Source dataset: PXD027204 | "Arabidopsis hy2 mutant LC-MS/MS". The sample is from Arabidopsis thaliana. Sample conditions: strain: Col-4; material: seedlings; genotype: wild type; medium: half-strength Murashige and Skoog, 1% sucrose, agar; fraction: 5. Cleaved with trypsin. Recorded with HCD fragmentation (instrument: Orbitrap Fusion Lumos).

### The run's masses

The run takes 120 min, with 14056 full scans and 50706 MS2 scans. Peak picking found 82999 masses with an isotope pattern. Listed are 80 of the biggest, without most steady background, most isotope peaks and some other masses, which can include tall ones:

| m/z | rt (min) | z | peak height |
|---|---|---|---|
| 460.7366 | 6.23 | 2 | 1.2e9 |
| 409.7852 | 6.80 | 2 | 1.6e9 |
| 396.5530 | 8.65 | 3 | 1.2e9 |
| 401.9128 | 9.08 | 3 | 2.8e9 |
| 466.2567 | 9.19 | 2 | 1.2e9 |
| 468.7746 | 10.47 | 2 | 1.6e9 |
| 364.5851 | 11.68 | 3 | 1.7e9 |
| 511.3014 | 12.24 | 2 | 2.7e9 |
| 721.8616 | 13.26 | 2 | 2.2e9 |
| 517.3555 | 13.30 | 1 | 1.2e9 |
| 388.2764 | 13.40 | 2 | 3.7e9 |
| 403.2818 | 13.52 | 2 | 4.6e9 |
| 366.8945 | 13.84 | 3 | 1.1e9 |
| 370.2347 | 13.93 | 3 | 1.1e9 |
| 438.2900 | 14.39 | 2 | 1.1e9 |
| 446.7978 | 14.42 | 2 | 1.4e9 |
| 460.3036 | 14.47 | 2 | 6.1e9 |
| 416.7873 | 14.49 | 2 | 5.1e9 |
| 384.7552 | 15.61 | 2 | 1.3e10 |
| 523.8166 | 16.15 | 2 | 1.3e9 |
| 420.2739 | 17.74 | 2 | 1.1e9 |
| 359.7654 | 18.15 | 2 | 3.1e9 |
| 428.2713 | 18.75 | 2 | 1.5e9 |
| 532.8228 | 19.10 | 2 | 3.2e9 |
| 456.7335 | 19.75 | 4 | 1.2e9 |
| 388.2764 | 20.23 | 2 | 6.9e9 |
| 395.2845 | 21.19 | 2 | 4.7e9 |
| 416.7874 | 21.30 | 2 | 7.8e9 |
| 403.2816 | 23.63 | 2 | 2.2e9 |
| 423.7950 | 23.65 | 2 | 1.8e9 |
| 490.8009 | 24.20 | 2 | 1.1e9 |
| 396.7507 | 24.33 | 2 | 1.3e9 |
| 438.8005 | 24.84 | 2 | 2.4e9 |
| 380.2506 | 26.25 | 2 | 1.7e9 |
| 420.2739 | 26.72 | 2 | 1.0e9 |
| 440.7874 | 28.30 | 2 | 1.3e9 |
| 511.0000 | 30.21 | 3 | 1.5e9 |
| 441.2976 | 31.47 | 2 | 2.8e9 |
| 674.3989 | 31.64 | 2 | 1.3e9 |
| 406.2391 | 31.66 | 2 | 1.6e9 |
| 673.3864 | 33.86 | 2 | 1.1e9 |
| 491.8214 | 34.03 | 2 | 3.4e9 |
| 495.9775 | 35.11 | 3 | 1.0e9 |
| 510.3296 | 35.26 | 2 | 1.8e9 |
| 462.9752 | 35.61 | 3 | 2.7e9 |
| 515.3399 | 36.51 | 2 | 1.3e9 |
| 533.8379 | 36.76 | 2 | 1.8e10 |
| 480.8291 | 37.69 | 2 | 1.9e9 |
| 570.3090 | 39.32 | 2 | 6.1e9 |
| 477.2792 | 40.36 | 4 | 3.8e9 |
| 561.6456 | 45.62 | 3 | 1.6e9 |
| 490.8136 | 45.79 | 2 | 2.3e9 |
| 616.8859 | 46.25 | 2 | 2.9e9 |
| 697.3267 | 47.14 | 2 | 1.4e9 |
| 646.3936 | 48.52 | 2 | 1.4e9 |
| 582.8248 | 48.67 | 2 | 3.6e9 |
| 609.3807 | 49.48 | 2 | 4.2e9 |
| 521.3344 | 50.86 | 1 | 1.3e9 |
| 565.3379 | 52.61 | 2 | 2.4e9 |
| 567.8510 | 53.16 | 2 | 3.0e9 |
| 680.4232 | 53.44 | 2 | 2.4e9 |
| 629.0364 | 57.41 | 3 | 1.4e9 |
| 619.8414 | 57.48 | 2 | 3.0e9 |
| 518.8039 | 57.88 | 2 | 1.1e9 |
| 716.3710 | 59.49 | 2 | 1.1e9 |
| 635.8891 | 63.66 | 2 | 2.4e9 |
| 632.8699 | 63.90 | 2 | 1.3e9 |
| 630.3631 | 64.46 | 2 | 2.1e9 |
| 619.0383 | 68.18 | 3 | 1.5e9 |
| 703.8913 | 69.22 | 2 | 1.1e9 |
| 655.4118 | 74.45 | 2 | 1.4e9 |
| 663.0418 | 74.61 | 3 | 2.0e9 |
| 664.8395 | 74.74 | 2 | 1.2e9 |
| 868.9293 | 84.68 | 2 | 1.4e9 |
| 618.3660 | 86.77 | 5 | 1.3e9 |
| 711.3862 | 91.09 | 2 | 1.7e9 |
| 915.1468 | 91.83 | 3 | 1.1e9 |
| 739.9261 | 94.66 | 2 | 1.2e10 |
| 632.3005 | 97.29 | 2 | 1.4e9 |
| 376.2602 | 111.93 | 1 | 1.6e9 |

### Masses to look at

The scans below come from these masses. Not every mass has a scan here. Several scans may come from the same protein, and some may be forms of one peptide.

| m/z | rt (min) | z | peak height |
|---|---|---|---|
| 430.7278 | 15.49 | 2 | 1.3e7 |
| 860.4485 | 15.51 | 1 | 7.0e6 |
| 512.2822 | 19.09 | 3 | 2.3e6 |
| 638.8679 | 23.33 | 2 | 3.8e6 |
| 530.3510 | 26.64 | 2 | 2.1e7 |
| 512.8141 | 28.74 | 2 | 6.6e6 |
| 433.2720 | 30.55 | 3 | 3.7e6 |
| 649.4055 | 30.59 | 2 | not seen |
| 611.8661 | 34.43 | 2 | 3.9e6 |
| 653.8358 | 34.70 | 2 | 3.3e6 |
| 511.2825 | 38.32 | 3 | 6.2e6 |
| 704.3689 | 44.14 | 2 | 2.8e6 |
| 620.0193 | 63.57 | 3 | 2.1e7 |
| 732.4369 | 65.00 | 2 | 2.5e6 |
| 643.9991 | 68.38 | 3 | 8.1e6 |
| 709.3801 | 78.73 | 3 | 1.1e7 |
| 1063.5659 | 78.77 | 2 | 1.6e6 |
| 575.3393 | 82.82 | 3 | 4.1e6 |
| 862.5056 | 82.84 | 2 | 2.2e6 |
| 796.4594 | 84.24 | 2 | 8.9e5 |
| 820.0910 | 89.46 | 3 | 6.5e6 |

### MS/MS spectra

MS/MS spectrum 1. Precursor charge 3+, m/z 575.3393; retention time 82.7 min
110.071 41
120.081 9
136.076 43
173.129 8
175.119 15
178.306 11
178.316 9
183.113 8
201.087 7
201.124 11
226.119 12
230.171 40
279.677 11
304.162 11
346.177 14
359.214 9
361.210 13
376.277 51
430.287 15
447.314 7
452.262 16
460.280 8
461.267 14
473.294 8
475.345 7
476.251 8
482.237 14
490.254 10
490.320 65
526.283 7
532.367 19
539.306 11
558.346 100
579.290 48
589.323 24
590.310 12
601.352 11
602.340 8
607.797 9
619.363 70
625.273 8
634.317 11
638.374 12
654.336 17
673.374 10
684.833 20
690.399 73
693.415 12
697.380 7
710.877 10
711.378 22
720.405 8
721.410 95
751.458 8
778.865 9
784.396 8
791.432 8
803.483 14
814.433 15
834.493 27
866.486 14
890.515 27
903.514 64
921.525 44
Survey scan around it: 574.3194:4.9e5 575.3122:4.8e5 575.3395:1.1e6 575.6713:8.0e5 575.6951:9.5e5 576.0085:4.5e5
Call: [+229.1629]-SLQYLSLAENK[+229.1629] (almost certain)
From: Protein BRASSINOSTEROID INSENSITIVE 1 (BRI1, O22476)
Matched peaks:
110.071 41 n/a
120.081 9 n/a
136.076 43 immonium Y
173.129 8 internal LS-CO
175.119 15 n/a
178.306 11 n/a
178.316 9 n/a
183.113 8 internal LS-H2O
201.087 7 internal AE
201.124 11 internal LS
226.119 12 n/a
230.171 40 intact tag
279.677 11 n/a
304.162 11 n/a
346.177 14 n/a
359.214 9 n/a
361.210 13 n/a
376.277 51 y1
430.287 15 b2
447.314 7 n/a
452.262 16 n/a
460.280 8 n/a
461.267 14 n/a
473.294 8 y2-NH3
475.345 7 n/a
476.251 8 n/a
482.237 14 n/a
490.254 10 n/a
490.320 65 y2
526.283 7 n/a
532.367 19 n/a
539.306 11 n/a
558.346 100 b3
579.290 48 n/a
589.323 24 n/a
590.310 12 n/a
601.352 11 y3-H2O
602.340 8 y3-NH3
607.797 9 n/a
619.363 70 y3
625.273 8 n/a
634.317 11 n/a
638.374 12 n/a
654.336 17 n/a
673.374 10 y4-NH3
684.833 20 n/a
690.399 73 y4
693.415 12 a4
697.380 7 n/a
710.877 10 n/a
711.378 22 n/a
720.405 8 n/a
721.410 95 b4
751.458 8 n/a
778.865 9 n/a
784.396 8 n/a
791.432 8 n/a
803.483 14 y5
814.433 15 n/a
834.493 27 b5
866.486 14 n/a
890.515 27 y6
903.514 64 b6-H2O
921.525 44 b6
Probable co-eluting peptide: [+229.1629]-MVEPQHLDQLLHPQFHDPSGYR, charge 5, m/z 575.49; its peaks: y1 175.119, b2 460.280, y4 482.237, y5 579.290, b3 589.323, b5 814.433

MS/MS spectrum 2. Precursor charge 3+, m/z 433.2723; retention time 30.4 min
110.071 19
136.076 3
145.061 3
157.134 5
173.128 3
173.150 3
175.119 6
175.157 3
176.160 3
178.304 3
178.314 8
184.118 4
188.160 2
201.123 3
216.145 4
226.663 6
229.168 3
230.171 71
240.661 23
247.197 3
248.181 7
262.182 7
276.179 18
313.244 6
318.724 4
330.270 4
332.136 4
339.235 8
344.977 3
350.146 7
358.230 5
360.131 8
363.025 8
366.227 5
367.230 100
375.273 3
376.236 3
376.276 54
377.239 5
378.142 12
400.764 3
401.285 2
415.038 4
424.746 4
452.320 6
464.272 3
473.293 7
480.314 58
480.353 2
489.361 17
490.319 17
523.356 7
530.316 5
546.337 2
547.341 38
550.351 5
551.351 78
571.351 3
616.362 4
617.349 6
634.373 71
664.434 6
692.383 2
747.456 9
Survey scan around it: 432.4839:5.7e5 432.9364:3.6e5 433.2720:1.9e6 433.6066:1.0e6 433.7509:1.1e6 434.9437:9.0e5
Call: [+229.1629]-HLAISGNK[+229.1629] (almost certain)
From: Protein BRASSINOSTEROID INSENSITIVE 1 (BRI1, O22476)
Matched peaks:
110.071 19 immonium H
136.076 3 n/a
145.061 3 internal SG
157.134 5 n/a
173.128 3 internal IS-CO
173.150 3 n/a
175.119 6 n/a
175.157 3 n/a
176.160 3 n/a
178.304 3 n/a
178.314 8 n/a
184.118 4 b1++
188.160 2 n/a
201.123 3 internal IS
216.145 4 n/a
226.663 6 n/a
229.168 3 n/a
230.171 71 intact tag
240.661 23 b2++
247.197 3 n/a
248.181 7 n/a
262.182 7 n/a
276.179 18 b3++
313.244 6 n/a
318.724 4 n/a
330.270 4 n/a
332.136 4 n/a
339.235 8 a1
344.977 3 n/a
350.146 7 n/a
358.230 5 n/a
360.131 8 n/a
363.025 8 n/a
366.227 5 n/a
367.230 100 b1
375.273 3 n/a
376.236 3 b5++
376.276 54 y1
377.239 5 n/a
378.142 12 n/a
400.764 3 n/a
401.285 2 n/a
415.038 4 n/a
424.746 4 n/a
452.320 6 a2
464.272 3 n/a
473.293 7 y2-NH3
480.314 58 b2
480.353 2 n/a
489.361 17 n/a
490.319 17 y2
523.356 7 a3
530.316 5 y3-NH3
546.337 2 n/a
547.341 38 y3
550.351 5 n/a
551.351 78 b3
571.351 3 n/a
616.362 4 y4-H2O
617.349 6 y4-NH3
634.373 71 y4
664.434 6 b4
692.383 2 n/a
747.456 9 y5

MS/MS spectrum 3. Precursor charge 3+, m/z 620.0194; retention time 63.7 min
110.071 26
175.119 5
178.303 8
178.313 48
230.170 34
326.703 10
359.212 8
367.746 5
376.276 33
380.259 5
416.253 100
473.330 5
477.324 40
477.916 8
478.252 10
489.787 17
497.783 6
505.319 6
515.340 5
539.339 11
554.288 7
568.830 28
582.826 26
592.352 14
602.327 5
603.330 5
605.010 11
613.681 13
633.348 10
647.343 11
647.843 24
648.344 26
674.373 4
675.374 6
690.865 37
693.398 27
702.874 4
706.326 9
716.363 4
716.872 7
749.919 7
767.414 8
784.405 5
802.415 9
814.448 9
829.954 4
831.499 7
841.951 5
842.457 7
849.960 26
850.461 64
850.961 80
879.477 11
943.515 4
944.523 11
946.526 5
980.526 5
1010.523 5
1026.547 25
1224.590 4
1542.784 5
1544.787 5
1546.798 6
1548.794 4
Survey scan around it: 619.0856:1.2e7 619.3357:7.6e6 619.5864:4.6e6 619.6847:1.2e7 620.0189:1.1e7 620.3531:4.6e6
Call: unidentified
Several fragments fit a peptide of similar m/z: [+229.1629]-EK[+229.1629]DFWTDTK[+229.1629], charge 3, m/z 619.68; its peaks: y1 376.276, y2 477.324, y3 592.352, y4 693.398, b3 831.499, y5 879.477, y6 1026.547

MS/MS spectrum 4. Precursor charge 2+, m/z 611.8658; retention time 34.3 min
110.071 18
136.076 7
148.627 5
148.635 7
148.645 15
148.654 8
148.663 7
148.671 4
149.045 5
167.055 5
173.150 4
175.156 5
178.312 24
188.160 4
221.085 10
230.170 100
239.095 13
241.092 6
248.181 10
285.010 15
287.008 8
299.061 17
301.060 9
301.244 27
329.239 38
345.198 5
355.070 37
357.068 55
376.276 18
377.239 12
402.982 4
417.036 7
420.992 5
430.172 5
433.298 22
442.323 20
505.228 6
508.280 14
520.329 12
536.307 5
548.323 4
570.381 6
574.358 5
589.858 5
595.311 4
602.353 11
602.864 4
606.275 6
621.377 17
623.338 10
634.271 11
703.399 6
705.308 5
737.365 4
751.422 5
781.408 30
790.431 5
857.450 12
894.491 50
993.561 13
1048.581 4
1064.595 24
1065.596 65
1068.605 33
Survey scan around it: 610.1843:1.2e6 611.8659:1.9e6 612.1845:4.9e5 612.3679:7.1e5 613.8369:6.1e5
Call: [+229.1629]-VLC[+57.0215]TSGK[+229.1629] (almost certain)
From: Myosin-6 (XI-2, Q9LKB9)
Matched peaks:
110.071 18 n/a
136.076 7 n/a
148.627 5 n/a
148.635 7 n/a
148.645 15 n/a
148.654 8 n/a
148.663 7 n/a
148.671 4 n/a
149.045 5 n/a
167.055 5 n/a
173.150 4 n/a
175.156 5 n/a
178.312 24 n/a
188.160 4 n/a
221.085 10 n/a
230.170 100 intact tag
239.095 13 n/a
241.092 6 n/a
248.181 10 n/a
285.010 15 n/a
287.008 8 n/a
299.061 17 n/a
301.060 9 n/a
301.244 27 a1
329.239 38 b1
345.198 5 n/a
355.070 37 n/a
357.068 55 n/a
376.276 18 y1
377.239 12 n/a
402.982 4 n/a
417.036 7 n/a
420.992 5 n/a
430.172 5 n/a
433.298 22 y2
442.323 20 b2
505.228 6 n/a
508.280 14 n/a
520.329 12 y3
536.307 5 n/a
548.323 4 n/a
570.381 6 n/a
574.358 5 a3
589.858 5 n/a
595.311 4 n/a
602.353 11 b3
602.864 4 p-H2O++
606.275 6 n/a
621.377 17 y4
623.338 10 n/a
634.271 11 n/a
703.399 6 b4
705.308 5 n/a
737.365 4 n/a
751.422 5 n/a
781.408 30 y5
790.431 5 b5
857.450 12 n/a
894.491 50 y6
993.561 13 n/a
1048.581 4 n/a
1064.595 24 n/a
1065.596 65 n/a
1068.605 33 n/a

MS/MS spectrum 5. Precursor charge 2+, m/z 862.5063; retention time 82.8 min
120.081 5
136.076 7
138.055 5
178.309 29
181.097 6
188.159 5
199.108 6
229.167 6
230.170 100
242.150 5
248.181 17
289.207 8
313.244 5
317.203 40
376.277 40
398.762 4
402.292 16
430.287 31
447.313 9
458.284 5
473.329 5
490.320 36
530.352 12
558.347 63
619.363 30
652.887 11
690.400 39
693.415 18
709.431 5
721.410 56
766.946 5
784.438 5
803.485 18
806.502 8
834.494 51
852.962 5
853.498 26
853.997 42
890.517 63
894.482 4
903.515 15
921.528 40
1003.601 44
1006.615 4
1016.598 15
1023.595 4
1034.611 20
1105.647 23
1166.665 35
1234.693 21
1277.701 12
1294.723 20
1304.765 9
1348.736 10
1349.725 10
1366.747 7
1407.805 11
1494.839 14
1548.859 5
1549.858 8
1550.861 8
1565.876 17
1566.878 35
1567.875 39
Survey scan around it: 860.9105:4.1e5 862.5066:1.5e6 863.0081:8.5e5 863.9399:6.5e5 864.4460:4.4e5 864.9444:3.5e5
Same neutral mass as scan 1, in a different charge state and at about the same time. Recurring here: scan 1's b5, b6, y1, y2, y3, y4, y5 and y6.
Call: [+229.1629]-SLQYLSLAENK[+229.1629] (almost certain)
From: Protein BRASSINOSTEROID INSENSITIVE 1 (BRI1, O22476)
Matched peaks:
120.081 5 n/a
136.076 7 immonium Y
138.055 5 n/a
178.309 29 n/a
181.097 6 n/a
188.159 5 n/a
199.108 6 n/a
229.167 6 n/a
230.170 100 intact tag
242.150 5 internal LQ
248.181 17 n/a
289.207 8 a1
313.244 5 n/a
317.203 40 b1
376.277 40 y1
398.762 4 n/a
402.292 16 a2
430.287 31 b2
447.313 9 n/a
458.284 5 n/a
473.329 5 n/a
490.320 36 y2
530.352 12 a3
558.347 63 b3
619.363 30 y3
652.887 11 n/a
690.400 39 y4
693.415 18 a4
709.431 5 n/a
721.410 56 b4
766.946 5 n/a
784.438 5 n/a
803.485 18 y5
806.502 8 a5
834.494 51 b5
852.962 5 n/a
853.498 26 p-H2O++
853.997 42 p-NH3++
890.517 63 y6
894.482 4 n/a
903.515 15 b6-H2O
921.528 40 b6
1003.601 44 y7
1006.615 4 a7
1016.598 15 b7-H2O
1023.595 4 n/a
1034.611 20 b7
1105.647 23 b8
1166.665 35 y8
1234.693 21 b9
1277.701 12 y9-NH3
1294.723 20 y9
1304.765 9 n/a
1348.736 10 b10
1349.725 10 n/a
1366.747 7 n/a
1407.805 11 y10
1494.839 14 n/a
1548.859 5 n/a
1549.858 8 n/a
1550.861 8 n/a
1565.876 17 n/a
1566.878 35 n/a
1567.875 39 n/a

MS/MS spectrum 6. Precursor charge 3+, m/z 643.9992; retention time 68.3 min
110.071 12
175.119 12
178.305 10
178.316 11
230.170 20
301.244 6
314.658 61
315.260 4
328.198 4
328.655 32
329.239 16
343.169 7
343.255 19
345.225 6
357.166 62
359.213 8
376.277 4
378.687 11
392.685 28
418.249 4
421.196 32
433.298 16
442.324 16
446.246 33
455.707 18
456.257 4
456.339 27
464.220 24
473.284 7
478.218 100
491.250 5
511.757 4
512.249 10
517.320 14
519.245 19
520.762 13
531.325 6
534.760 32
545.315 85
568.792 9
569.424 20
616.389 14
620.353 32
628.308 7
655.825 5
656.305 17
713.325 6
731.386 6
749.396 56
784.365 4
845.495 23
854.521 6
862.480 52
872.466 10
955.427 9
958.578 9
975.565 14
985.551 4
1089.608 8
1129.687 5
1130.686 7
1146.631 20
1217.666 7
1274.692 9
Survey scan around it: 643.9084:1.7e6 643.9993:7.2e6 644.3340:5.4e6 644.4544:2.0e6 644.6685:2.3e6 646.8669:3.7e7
Call: [+229.1629]-EC[+57.0215]HGAGNLLEFQGIR (almost certain)
From: Protein BRASSINOSTEROID INSENSITIVE 1 (BRI1, O22476)
Matched peaks:
110.071 12 immonium H
175.119 12 y1
178.305 10 n/a
178.316 11 n/a
230.170 20 intact tag
301.244 6 n/a
314.658 61 n/a
315.260 4 n/a
328.198 4 y3-NH3
328.655 32 b3++
329.239 16 n/a
343.169 7 n/a
343.255 19 n/a
345.225 6 y3
357.166 62 b4++
359.213 8 b1
376.277 4 n/a
378.687 11 n/a
392.685 28 b5++
418.249 4 n/a
421.196 32 b6++
433.298 16 n/a
442.324 16 n/a
446.246 33 n/a
455.707 18 n/a
456.257 4 y4-NH3
456.339 27 n/a
464.220 24 n/a
473.284 7 y4
478.218 100 b7++
491.250 5 a2
511.757 4 n/a
512.249 10 n/a
517.320 14 n/a
519.245 19 b2
520.762 13 n/a
531.325 6 n/a
534.760 32 b8++
545.315 85 n/a
568.792 9 n/a
569.424 20 n/a
616.389 14 n/a
620.353 32 y5
628.308 7 a3
655.825 5 b10++
656.305 17 b3
713.325 6 b4
731.386 6 y6-H2O
749.396 56 y6
784.365 4 b5
845.495 23 n/a
854.521 6 n/a
862.480 52 y7
872.466 10 n/a
955.427 9 b7
958.578 9 n/a
975.565 14 y8
985.551 4 n/a
1089.608 8 y9
1129.687 5 n/a
1130.686 7 n/a
1146.631 20 y10
1217.666 7 y11
1274.692 9 y12

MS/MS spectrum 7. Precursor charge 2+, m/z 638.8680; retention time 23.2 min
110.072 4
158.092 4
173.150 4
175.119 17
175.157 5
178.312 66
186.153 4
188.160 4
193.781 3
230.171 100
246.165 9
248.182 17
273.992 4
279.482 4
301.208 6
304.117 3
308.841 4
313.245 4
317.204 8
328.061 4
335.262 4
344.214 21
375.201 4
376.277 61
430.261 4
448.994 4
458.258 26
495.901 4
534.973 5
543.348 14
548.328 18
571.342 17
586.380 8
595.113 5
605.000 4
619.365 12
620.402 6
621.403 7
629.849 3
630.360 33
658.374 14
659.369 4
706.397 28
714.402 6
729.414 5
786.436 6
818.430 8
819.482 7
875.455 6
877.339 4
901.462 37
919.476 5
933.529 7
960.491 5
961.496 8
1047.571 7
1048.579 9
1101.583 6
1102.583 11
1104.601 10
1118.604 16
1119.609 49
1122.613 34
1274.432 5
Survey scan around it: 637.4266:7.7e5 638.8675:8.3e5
Call: [+229.1629]-NNLSAGDK[+229.1629] (almost certain)
From: PWWP domain-containing protein 2 (PDP2, Q9SF36)
Matched peaks:
110.072 4 n/a
158.092 4 n/a
173.150 4 n/a
175.119 17 n/a
175.157 5 n/a
178.312 66 n/a
186.153 4 n/a
188.160 4 n/a
193.781 3 n/a
230.171 100 intact tag
246.165 9 n/a
248.182 17 n/a
273.992 4 n/a
279.482 4 n/a
301.208 6 n/a
304.117 3 n/a
308.841 4 n/a
313.245 4 n/a
317.204 8 n/a
328.061 4 n/a
335.262 4 n/a
344.214 21 b1
375.201 4 n/a
376.277 61 y1
430.261 4 a2
448.994 4 n/a
458.258 26 b2
495.901 4 n/a
534.973 5 n/a
543.348 14 a3
548.328 18 y3
571.342 17 b3
586.380 8 n/a
595.113 5 n/a
605.000 4 n/a
619.365 12 y4
620.402 6 n/a
621.403 7 n/a
629.849 3 n/a
630.360 33 p-NH3++
658.374 14 b4
659.369 4 n/a
706.397 28 y5
714.402 6 n/a
729.414 5 b5
786.436 6 b6
818.430 8 n/a
819.482 7 y6
875.455 6 n/a
877.339 4 n/a
901.462 37 b7
919.476 5 n/a
933.529 7 y7
960.491 5 n/a
961.496 8 n/a
1047.571 7 n/a
1048.579 9 n/a
1101.583 6 n/a
1102.583 11 n/a
1104.601 10 n/a
1118.604 16 n/a
1119.609 49 n/a
1122.613 34 n/a
1274.432 5 n/a

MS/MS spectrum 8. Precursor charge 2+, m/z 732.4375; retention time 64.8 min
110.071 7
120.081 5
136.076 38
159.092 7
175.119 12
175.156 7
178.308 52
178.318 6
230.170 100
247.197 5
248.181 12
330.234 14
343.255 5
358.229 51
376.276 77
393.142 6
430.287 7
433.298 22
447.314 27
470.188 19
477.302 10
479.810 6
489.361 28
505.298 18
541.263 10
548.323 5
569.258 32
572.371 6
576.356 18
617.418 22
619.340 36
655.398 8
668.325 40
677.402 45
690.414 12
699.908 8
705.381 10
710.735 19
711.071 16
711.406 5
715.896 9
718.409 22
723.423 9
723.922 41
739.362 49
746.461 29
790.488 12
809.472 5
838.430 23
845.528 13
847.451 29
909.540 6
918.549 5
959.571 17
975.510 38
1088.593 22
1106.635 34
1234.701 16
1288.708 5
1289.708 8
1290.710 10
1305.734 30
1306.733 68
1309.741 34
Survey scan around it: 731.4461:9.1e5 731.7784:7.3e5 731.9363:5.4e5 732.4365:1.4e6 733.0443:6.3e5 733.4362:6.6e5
Call: [+229.1629]-QFNVEQIK[+229.1629] (almost certain)
From: BZIP protein, putative; 48652-45869 (At1g52320, Q9C824)
Matched peaks:
110.071 7 n/a
120.081 5 immonium F
136.076 38 n/a
159.092 7 n/a
175.119 12 n/a
175.156 7 n/a
178.308 52 n/a
178.318 6 n/a
230.170 100 intact tag
247.197 5 n/a
248.181 12 n/a
330.234 14 a1
343.255 5 n/a
358.229 51 b1
376.276 77 y1
393.142 6 n/a
430.287 7 n/a
433.298 22 n/a
447.314 27 n/a
470.188 19 n/a
477.302 10 a2
479.810 6 n/a
489.361 28 y2
505.298 18 b2
541.263 10 n/a
548.323 5 n/a
569.258 32 n/a
572.371 6 n/a
576.356 18 n/a
617.418 22 y3
619.340 36 b3
655.398 8 n/a
668.325 40 n/a
677.402 45 n/a
690.414 12 a4
699.908 8 n/a
705.381 10 n/a
710.735 19 n/a
711.071 16 n/a
711.406 5 n/a
715.896 9 n/a
718.409 22 b4
723.423 9 p-H2O++
723.922 41 p-NH3++
739.362 49 n/a
746.461 29 y4
790.488 12 n/a
809.472 5 n/a
838.430 23 n/a
845.528 13 y5
847.451 29 b5
909.540 6 n/a
918.549 5 n/a
959.571 17 y6
975.510 38 b6
1088.593 22 b7
1106.635 34 y7
1234.701 16 n/a
1288.708 5 n/a
1289.708 8 n/a
1290.710 10 n/a
1305.734 30 n/a
1306.733 68 n/a
1309.741 34 n/a

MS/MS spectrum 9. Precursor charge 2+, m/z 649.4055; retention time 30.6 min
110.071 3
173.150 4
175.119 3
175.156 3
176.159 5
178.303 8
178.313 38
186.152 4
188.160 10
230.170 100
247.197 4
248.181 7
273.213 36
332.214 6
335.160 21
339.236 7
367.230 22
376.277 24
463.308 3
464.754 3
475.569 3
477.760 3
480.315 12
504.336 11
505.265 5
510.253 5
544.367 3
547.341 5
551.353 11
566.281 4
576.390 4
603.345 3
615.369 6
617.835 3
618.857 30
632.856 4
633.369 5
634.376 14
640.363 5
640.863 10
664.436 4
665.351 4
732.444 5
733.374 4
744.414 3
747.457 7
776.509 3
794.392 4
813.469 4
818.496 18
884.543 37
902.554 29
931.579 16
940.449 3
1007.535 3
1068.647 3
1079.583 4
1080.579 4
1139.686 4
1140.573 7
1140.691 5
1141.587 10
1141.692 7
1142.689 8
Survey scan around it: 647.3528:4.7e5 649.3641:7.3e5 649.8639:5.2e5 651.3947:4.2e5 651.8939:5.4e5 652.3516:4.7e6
Same neutral mass as scan 2, in a different charge state and at about the same time. Shared peaks include scan 2's b1, b2, b3, b4, y1, y3, y4 and y5.
Call: [+229.1629]-HLAISGNK[+229.1629] (almost certain)
From: Protein BRASSINOSTEROID INSENSITIVE 1 (BRI1, O22476)
Matched peaks:
110.071 3 immonium H
173.150 4 n/a
175.119 3 n/a
175.156 3 n/a
176.159 5 n/a
178.303 8 n/a
178.313 38 n/a
186.152 4 n/a
188.160 10 n/a
230.170 100 intact tag
247.197 4 n/a
248.181 7 n/a
273.213 36 n/a
332.214 6 n/a
335.160 21 n/a
339.236 7 a1
367.230 22 b1
376.277 24 y1
463.308 3 n/a
464.754 3 n/a
475.569 3 n/a
477.760 3 n/a
480.315 12 b2
504.336 11 n/a
505.265 5 n/a
510.253 5 n/a
544.367 3 n/a
547.341 5 y3
551.353 11 b3
566.281 4 n/a
576.390 4 n/a
603.345 3 n/a
615.369 6 n/a
617.835 3 n/a
618.857 30 n/a
632.856 4 n/a
633.369 5 n/a
634.376 14 y4
640.363 5 n/a
640.863 10 n/a
664.436 4 b4
665.351 4 n/a
732.444 5 n/a
733.374 4 n/a
744.414 3 n/a
747.457 7 y5
776.509 3 n/a
794.392 4 n/a
813.469 4 n/a
818.496 18 y6
884.543 37 n/a
902.554 29 n/a
931.579 16 y7
940.449 3 n/a
1007.535 3 n/a
1068.647 3 n/a
1079.583 4 n/a
1080.579 4 n/a
1139.686 4 n/a
1140.573 7 n/a
1140.691 5 n/a
1141.587 10 n/a
1141.692 7 n/a
1142.689 8 n/a

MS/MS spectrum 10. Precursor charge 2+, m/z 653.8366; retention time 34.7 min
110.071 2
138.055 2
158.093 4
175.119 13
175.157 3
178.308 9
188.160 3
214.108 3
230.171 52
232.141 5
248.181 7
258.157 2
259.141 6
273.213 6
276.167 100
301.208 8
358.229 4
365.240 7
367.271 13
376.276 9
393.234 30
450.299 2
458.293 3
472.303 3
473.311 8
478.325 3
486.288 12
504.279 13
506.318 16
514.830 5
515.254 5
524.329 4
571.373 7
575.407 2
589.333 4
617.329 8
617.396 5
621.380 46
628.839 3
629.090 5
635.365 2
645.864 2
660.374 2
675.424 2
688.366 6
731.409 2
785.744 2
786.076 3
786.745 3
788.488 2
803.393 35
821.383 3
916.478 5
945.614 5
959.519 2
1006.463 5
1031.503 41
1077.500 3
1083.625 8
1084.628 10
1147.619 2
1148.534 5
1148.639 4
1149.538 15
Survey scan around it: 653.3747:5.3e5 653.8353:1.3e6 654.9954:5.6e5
Call: [+229.1629]-AGQMADLDTR (almost certain)
From: Myosin-6 (XI-2, Q9LKB9) (or a close relative)
Matched peaks:
110.071 2 n/a
138.055 2 n/a
158.093 4 y1-NH3
175.119 13 y1
175.157 3 n/a
178.308 9 n/a
188.160 3 n/a
214.108 3 n/a
230.171 52 intact tag
232.141 5 n/a
248.181 7 n/a
258.157 2 y2-H2O
259.141 6 y2-NH3
273.213 6 a1
276.167 100 y2
301.208 8 b1
358.229 4 b2
365.240 7 n/a
367.271 13 n/a
376.276 9 n/a
393.234 30 n/a
450.299 2 n/a
458.293 3 a3
472.303 3 n/a
473.311 8 n/a
478.325 3 n/a
486.288 12 b3
504.279 13 y4
506.318 16 n/a
514.830 5 n/a
515.254 5 n/a
524.329 4 n/a
571.373 7 n/a
575.407 2 n/a
589.333 4 a4
617.329 8 b4
617.396 5 n/a
621.380 46 n/a
628.839 3 n/a
629.090 5 n/a
635.365 2 n/a
645.864 2 n/a
660.374 2 a5
675.424 2 n/a
688.366 6 b5
731.409 2 n/a
785.744 2 n/a
786.076 3 n/a
786.745 3 n/a
788.488 2 n/a
803.393 35 b6
821.383 3 y7
916.478 5 b7
945.614 5 n/a
959.519 2 n/a
1006.463 5 y9
1031.503 41 b8
1077.500 3 n/a
1083.625 8 n/a
1084.628 10 n/a
1147.619 2 n/a
1148.534 5 n/a
1148.639 4 n/a
1149.538 15 n/a

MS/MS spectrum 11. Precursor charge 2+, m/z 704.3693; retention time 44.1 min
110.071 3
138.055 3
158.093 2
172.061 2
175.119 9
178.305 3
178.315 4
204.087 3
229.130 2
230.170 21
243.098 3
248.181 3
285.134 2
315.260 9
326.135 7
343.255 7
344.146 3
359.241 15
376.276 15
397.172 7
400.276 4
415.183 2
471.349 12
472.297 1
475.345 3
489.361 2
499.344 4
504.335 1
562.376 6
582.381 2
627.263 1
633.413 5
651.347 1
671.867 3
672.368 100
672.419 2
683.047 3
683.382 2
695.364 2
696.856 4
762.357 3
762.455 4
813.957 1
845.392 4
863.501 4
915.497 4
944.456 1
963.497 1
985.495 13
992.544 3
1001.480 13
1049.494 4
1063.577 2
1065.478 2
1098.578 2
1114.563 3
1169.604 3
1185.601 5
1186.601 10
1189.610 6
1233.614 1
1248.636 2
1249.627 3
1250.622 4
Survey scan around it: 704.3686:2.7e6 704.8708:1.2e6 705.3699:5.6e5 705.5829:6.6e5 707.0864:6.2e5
Call: [+229.1629]-IGVM[+15.9949]GC[+57.0215]ADIAR (almost certain)
From: Uncharacterized oxidoreductase At4g09670 (At4g09670, Q9SZ83)
Matched peaks:
110.071 3 n/a
138.055 3 n/a
158.093 2 y1-NH3
172.061 2 n/a
175.119 9 y1
178.305 3 n/a
178.315 4 n/a
204.087 3 n/a
229.130 2 y2-NH3
230.170 21 intact tag
243.098 3 n/a
248.181 3 n/a
285.134 2 n/a
315.260 9 a1
326.135 7 n/a
343.255 7 b1
344.146 3 n/a
359.241 15 y3
376.276 15 n/a
397.172 7 n/a
400.276 4 b2
415.183 2 n/a
471.349 12 a3
472.297 1 n/a
475.345 3 n/a
489.361 2 n/a
499.344 4 b3
504.335 1 n/a
562.376 6 n/a
582.381 2 b4-CH4SO
627.263 1 n/a
633.413 5 n/a
651.347 1 n/a
671.867 3 n/a
672.368 100 p-CH4SO++
672.419 2 n/a
683.047 3 n/a
683.382 2 n/a
695.364 2 p-H2O++
696.856 4 n/a
762.357 3 y7
762.455 4 n/a
813.957 1 n/a
845.392 4 y8-CH4SO
863.501 4 n/a
915.497 4 n/a
944.456 1 n/a
963.497 1 n/a
985.495 13 b8-CH4SO
992.544 3 n/a
1001.480 13 y10-CH4SO
1049.494 4 b8
1063.577 2 n/a
1065.478 2 y10
1098.578 2 b9-CH4SO
1114.563 3 n/a
1169.604 3 n/a
1185.601 5 n/a
1186.601 10 n/a
1189.610 6 n/a
1233.614 1 b10
1248.636 2 n/a
1249.627 3 n/a
1250.622 4 n/a

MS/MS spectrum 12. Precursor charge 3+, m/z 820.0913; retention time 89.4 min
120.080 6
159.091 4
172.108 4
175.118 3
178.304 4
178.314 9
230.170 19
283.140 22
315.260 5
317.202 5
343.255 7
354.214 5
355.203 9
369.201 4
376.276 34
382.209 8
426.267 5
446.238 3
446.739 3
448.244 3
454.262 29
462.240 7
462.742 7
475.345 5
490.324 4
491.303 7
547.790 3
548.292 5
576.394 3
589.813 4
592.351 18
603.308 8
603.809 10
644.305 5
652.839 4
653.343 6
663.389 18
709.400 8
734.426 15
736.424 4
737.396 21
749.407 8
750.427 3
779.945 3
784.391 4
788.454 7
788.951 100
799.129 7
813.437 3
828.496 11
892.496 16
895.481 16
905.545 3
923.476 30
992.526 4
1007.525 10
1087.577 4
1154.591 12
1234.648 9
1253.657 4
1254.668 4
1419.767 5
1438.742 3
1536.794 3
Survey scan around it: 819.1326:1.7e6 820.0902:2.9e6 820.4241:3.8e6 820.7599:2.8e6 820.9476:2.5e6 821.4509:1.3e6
Call: [+229.1629]-SHPWWPGQVFDASAATDK[+229.1629] (almost certain)
From: PWWP domain-containing protein 2 (PDP2, Q9SF36)
Matched peaks:
120.080 6 immonium F
159.091 4 immonium W
172.108 4 n/a
175.118 3 n/a
178.304 4 n/a
178.314 9 n/a
230.170 19 intact tag
283.140 22 internal PGQ
315.260 5 n/a
317.202 5 b1
343.255 7 n/a
354.214 5 n/a
355.203 9 n/a
369.201 4 b4++
376.276 34 y1
382.209 8 internal PGQV
426.267 5 a2
446.238 3 n/a
446.739 3 n/a
448.244 3 n/a
454.262 29 b2
462.240 7 b5++
462.742 7 b5++ M+1
475.345 5 n/a
490.324 4 n/a
491.303 7 y2
547.790 3 n/a
548.292 5 n/a
576.394 3 n/a
589.813 4 n/a
592.351 18 y3
603.308 8 b8++
603.809 10 b8++ M+1
644.305 5 internal PGQVFD
652.839 4 b9++
653.343 6 n/a
663.389 18 y4
709.400 8 a4
734.426 15 y5
736.424 4 n/a
737.396 21 b4
749.407 8 n/a
750.427 3 n/a
779.945 3 n/a
784.391 4 n/a
788.454 7 n/a
788.951 100 n/a
799.129 7 n/a
813.437 3 n/a
828.496 11 n/a
892.496 16 y7
895.481 16 a5
905.545 3 n/a
923.476 30 b5
992.526 4 n/a
1007.525 10 y8
1087.577 4 n/a
1154.591 12 y9
1234.648 9 n/a
1253.657 4 y10
1254.668 4 y10 M+1
1419.767 5 n/a
1438.742 3 y12
1536.794 3 n/a

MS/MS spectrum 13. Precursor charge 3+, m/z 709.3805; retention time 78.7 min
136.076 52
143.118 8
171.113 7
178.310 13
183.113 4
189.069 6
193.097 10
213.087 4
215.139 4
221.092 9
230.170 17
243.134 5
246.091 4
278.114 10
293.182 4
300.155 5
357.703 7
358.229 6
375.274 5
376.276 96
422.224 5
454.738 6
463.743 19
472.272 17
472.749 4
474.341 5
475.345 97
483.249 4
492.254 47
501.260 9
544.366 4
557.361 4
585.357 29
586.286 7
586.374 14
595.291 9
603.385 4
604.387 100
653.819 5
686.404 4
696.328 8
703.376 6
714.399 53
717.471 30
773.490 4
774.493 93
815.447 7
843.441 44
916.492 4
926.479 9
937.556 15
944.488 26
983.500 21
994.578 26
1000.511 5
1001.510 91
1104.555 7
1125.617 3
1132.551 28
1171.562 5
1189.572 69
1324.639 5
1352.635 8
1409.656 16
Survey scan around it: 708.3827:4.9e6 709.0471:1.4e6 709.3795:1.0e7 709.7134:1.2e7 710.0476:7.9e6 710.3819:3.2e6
Call: [+229.1629]-QNLEETGMGYGLEVK[+229.1629] (almost certain)
From: AT5G66420 protein (At5g66420, Q9FJZ7)
Matched peaks:
136.076 52 immonium Y
143.118 8 internal GL-CO
171.113 7 internal GL
178.310 13 n/a
183.113 4 n/a
189.069 6 internal GM
193.097 10 internal GY-CO
213.087 4 n/a
215.139 4 internal LE-CO
221.092 9 internal GY
230.170 17 intact tag
243.134 5 internal LE
246.091 4 internal GMG
278.114 10 internal GYG
293.182 4 n/a
300.155 5 internal GLE
357.703 7 n/a
358.229 6 b1
375.274 5 n/a
376.276 96 y1
422.224 5 n/a
454.738 6 n/a
463.743 19 n/a
472.272 17 b2
472.749 4 n/a
474.341 5 n/a
475.345 97 y2
483.249 4 n/a
492.254 47 n/a
501.260 9 n/a
544.366 4 n/a
557.361 4 a3
585.357 29 b3
586.286 7 n/a
586.374 14 y3-H2O
595.291 9 n/a
603.385 4 n/a
604.387 100 y3
653.819 5 n/a
686.404 4 a4
696.328 8 n/a
703.376 6 p-H2O+++
714.399 53 b4
717.471 30 y4
773.490 4 n/a
774.493 93 y5
815.447 7 a5
843.441 44 b5
916.492 4 a6
926.479 9 b6-H2O
937.556 15 y6
944.488 26 b6
983.500 21 b7-H2O
994.578 26 y7
1000.511 5 n/a
1001.510 91 b7
1104.555 7 a8
1125.617 3 y8
1132.551 28 b8
1171.562 5 b9-H2O
1189.572 69 b9
1324.639 5 a10
1352.635 8 b10
1409.656 16 b11

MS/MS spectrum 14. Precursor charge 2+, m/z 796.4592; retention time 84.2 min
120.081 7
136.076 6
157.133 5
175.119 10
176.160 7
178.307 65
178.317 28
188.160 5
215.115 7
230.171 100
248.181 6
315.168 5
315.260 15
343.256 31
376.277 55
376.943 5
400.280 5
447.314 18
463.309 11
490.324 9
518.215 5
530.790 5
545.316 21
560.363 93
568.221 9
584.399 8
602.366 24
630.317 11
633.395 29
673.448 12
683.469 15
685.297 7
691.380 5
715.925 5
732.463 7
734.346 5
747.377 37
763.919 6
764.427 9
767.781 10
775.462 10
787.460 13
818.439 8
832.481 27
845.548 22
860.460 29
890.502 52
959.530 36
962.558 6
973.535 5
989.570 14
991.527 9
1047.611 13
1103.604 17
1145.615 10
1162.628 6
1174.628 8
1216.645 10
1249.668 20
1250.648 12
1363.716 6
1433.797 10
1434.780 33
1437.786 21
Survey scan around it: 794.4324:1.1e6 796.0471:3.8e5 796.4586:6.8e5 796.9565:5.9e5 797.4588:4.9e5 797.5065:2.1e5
Call: [+229.1629]-ISDSDLVWAK[+229.1629] (almost certain)
From: PWWP domain-containing protein 2 (PDP2, Q9SF36)
Matched peaks:
120.081 7 n/a
136.076 6 n/a
157.133 5 n/a
175.119 10 n/a
176.160 7 n/a
178.307 65 n/a
178.317 28 n/a
188.160 5 n/a
215.115 7 n/a
230.171 100 intact tag
248.181 6 n/a
315.168 5 n/a
315.260 15 a1
343.256 31 b1
376.277 55 y1
376.943 5 n/a
400.280 5 n/a
447.314 18 y2
463.309 11 n/a
490.324 9 n/a
518.215 5 n/a
530.790 5 n/a
545.316 21 b3
560.363 93 n/a
568.221 9 n/a
584.399 8 n/a
602.366 24 n/a
630.317 11 n/a
633.395 29 y3
673.448 12 n/a
683.469 15 n/a
685.297 7 n/a
691.380 5 n/a
715.925 5 n/a
732.463 7 y4
734.346 5 n/a
747.377 37 b5
763.919 6 n/a
764.427 9 n/a
767.781 10 n/a
775.462 10 n/a
787.460 13 p-H2O++
818.439 8 n/a
832.481 27 n/a
845.548 22 y5
860.460 29 b6
890.502 52 n/a
959.530 36 b7
962.558 6 n/a
973.535 5 n/a
989.570 14 n/a
991.527 9 n/a
1047.611 13 y7
1103.604 17 n/a
1145.615 10 b8
1162.628 6 y8
1174.628 8 n/a
1216.645 10 b9
1249.668 20 y9
1250.648 12 n/a
1363.716 6 n/a
1433.797 10 n/a
1434.780 33 n/a
1437.786 21 n/a

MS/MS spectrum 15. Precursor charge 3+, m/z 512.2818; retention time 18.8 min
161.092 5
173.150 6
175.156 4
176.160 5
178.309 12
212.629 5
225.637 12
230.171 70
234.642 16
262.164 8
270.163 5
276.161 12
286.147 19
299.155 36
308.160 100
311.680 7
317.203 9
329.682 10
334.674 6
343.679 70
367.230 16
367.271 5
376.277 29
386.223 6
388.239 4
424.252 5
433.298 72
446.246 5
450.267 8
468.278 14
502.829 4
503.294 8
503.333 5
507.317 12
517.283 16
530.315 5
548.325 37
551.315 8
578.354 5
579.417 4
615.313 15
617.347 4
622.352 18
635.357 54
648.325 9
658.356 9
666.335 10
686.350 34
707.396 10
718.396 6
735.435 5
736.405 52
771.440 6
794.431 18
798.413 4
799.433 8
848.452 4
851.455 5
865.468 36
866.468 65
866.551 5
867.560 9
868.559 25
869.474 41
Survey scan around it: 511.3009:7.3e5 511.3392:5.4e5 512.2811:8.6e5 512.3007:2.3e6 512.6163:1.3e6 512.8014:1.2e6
Call: [+229.1629]-HTM[+15.9949]ALTSDGK[+229.1629] (almost certain)
From: Ultraviolet-B receptor UVR8 (UVR8, Q9FN03)
Matched peaks:
161.092 5 n/a
173.150 6 n/a
175.156 4 n/a
176.160 5 n/a
178.309 12 n/a
212.629 5 n/a
225.637 12 b2-H2O++
230.171 70 intact tag
234.642 16 b2++
262.164 8 n/a
270.163 5 n/a
276.161 12 n/a
286.147 19 n/a
299.155 36 b3-H2O++
308.160 100 b3++
311.680 7 n/a
317.203 9 n/a
329.682 10 n/a
334.674 6 b4-H2O++
343.679 70 b4++
367.230 16 b1
367.271 5 n/a
376.277 29 y1
386.223 6 n/a
388.239 4 n/a
424.252 5 n/a
433.298 72 y2
446.246 5 n/a
450.267 8 b2-H2O
468.278 14 b2
502.829 4 n/a
503.294 8 n/a
503.333 5 n/a
507.317 12 n/a
517.283 16 n/a
530.315 5 y3-H2O
548.325 37 y3
551.315 8 b3-CH4SO
578.354 5 n/a
579.417 4 n/a
615.313 15 b3
617.347 4 y4-H2O
622.352 18 b4-CH4SO
635.357 54 y4
648.325 9 n/a
658.356 9 a4
666.335 10 n/a
686.350 34 b4
707.396 10 n/a
718.396 6 y5-H2O
735.435 5 b5-CH4SO
736.405 52 y5
771.440 6 a5
794.431 18 n/a
798.413 4 n/a
799.433 8 b5
848.452 4 n/a
851.455 5 n/a
865.468 36 n/a
866.468 65 n/a
866.551 5 n/a
867.560 9 n/a
868.559 25 n/a
869.474 41 n/a

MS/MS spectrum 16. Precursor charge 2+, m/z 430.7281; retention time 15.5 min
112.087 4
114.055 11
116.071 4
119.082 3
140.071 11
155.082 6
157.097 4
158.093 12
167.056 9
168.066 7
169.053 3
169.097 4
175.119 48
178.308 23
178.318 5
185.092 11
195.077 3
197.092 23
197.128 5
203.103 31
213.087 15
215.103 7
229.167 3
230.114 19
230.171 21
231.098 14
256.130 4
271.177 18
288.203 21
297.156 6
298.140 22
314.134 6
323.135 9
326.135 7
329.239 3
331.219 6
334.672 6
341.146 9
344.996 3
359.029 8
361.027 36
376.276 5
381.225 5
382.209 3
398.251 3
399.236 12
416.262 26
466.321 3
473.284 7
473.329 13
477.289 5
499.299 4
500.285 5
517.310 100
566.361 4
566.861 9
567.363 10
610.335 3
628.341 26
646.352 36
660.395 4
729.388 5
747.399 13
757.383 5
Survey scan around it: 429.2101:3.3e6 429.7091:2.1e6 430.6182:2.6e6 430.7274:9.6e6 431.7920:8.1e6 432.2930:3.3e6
Call: [+42.0106]-ATETQIR (almost certain)
From: Uncharacterized oxidoreductase At4g09670 (At4g09670, Q9SZ83)
Matched peaks:
112.087 4 immonium R-NH3
114.055 11 b1
116.071 4 n/a
119.082 3 n/a
140.071 11 n/a
155.082 6 n/a
157.097 4 n/a
158.093 12 y1-NH3
167.056 9 n/a
168.066 7 n/a
169.053 3 n/a
169.097 4 n/a
175.119 48 y1
178.308 23 n/a
178.318 5 n/a
185.092 11 n/a
195.077 3 n/a
197.092 23 b2-H2O
197.128 5 n/a
203.103 31 internal TE-CO
213.087 15 internal TE-H2O
215.103 7 b2
229.167 3 n/a
230.114 19 internal TQ
230.171 21 n/a
231.098 14 internal TE
256.130 4 n/a
271.177 18 y2-NH3
288.203 21 y2
297.156 6 n/a
298.140 22 n/a
314.134 6 n/a
323.135 9 n/a
326.135 7 b3-H2O
329.239 3 n/a
331.219 6 n/a
334.672 6 n/a
341.146 9 n/a
344.996 3 n/a
359.029 8 n/a
361.027 36 n/a
376.276 5 n/a
381.225 5 n/a
382.209 3 n/a
398.251 3 y3-H2O
399.236 12 y3-NH3
416.262 26 y3
466.321 3 n/a
473.284 7 n/a
473.329 13 n/a
477.289 5 n/a
499.299 4 y4-H2O
500.285 5 y4-NH3
517.310 100 y4
566.361 4 n/a
566.861 9 n/a
567.363 10 n/a
610.335 3 n/a
628.341 26 y5-H2O
646.352 36 y5
660.395 4 n/a
729.388 5 y6-H2O
747.399 13 y6
757.383 5 n/a

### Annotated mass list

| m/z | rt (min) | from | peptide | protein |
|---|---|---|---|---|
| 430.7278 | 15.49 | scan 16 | [+42.0106]-ATETQIR | At4g09670 |
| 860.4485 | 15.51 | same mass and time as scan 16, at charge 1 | [+42.0106]-ATETQIR | At4g09670 |
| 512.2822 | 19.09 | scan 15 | [+229.1629]-HTM[+15.9949]ALTSDGK[+229.1629] | UVR8 |
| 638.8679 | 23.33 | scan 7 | [+229.1629]-NNLSAGDK[+229.1629] | PDP2 |
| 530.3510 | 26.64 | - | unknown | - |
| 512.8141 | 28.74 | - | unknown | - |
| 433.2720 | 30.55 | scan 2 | [+229.1629]-HLAISGNK[+229.1629] | BRI1 |
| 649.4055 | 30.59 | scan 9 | [+229.1629]-HLAISGNK[+229.1629] | BRI1 |
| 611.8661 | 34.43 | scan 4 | [+229.1629]-VLC[+57.0215]TSGK[+229.1629] | XI-2 |
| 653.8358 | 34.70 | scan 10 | [+229.1629]-AGQMADLDTR | XI-2 (or a close relative) |
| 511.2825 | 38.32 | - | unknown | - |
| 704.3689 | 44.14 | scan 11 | [+229.1629]-IGVM[+15.9949]GC[+57.0215]ADIAR | At4g09670 |
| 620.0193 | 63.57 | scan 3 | unknown | - |
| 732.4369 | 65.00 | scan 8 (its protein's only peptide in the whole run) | [+229.1629]-QFNVEQIK[+229.1629] | BZIP protein, putative; 48652-45869 (Q9C824) (rests on one peptide) |
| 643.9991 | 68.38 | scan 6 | [+229.1629]-EC[+57.0215]HGAGNLLEFQGIR | BRI1 |
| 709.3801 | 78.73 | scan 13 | [+229.1629]-QNLEETGMGYGLEVK[+229.1629] | AT5G66420 protein (Q9FJZ7) |
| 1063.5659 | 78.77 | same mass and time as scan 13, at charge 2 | [+229.1629]-QNLEETGMGYGLEVK[+229.1629] | AT5G66420 protein (Q9FJZ7) |
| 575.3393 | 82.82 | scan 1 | [+229.1629]-SLQYLSLAENK[+229.1629] | BRI1 |
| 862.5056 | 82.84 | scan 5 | [+229.1629]-SLQYLSLAENK[+229.1629] | BRI1 |
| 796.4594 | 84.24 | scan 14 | [+229.1629]-ISDSDLVWAK[+229.1629] | PDP2 |
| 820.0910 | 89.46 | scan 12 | [+229.1629]-SHPWWPGQVFDASAATDK[+229.1629] | PDP2 |

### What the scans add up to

- Scans 1, 2, 5, 6 and 9: 3 peptides of Protein BRASSINOSTEROID INSENSITIVE 1 (BRI1, O22476). These scans cover residues 204-211, 292-302 and 608-622 of its 1196 residues.
- Scans 4 and 10: 2 peptides of Myosin-6 (XI-2, Q9LKB9). These scans cover residues 37-43 and 720-729 of its 1505 residues. 1 of the peptides could also come from a close relative.
- Scans 7, 12 and 14: 3 peptides of PWWP domain-containing protein 2 (PDP2, Q9SF36). These scans cover residues 197-206, 209-226 and 532-539 of its 726 residues.
- Scans 11 and 16: 2 peptides of Uncharacterized oxidoreductase At4g09670 (At4g09670, Q9SZ83). These scans cover residues 2-19 of its 362 residues.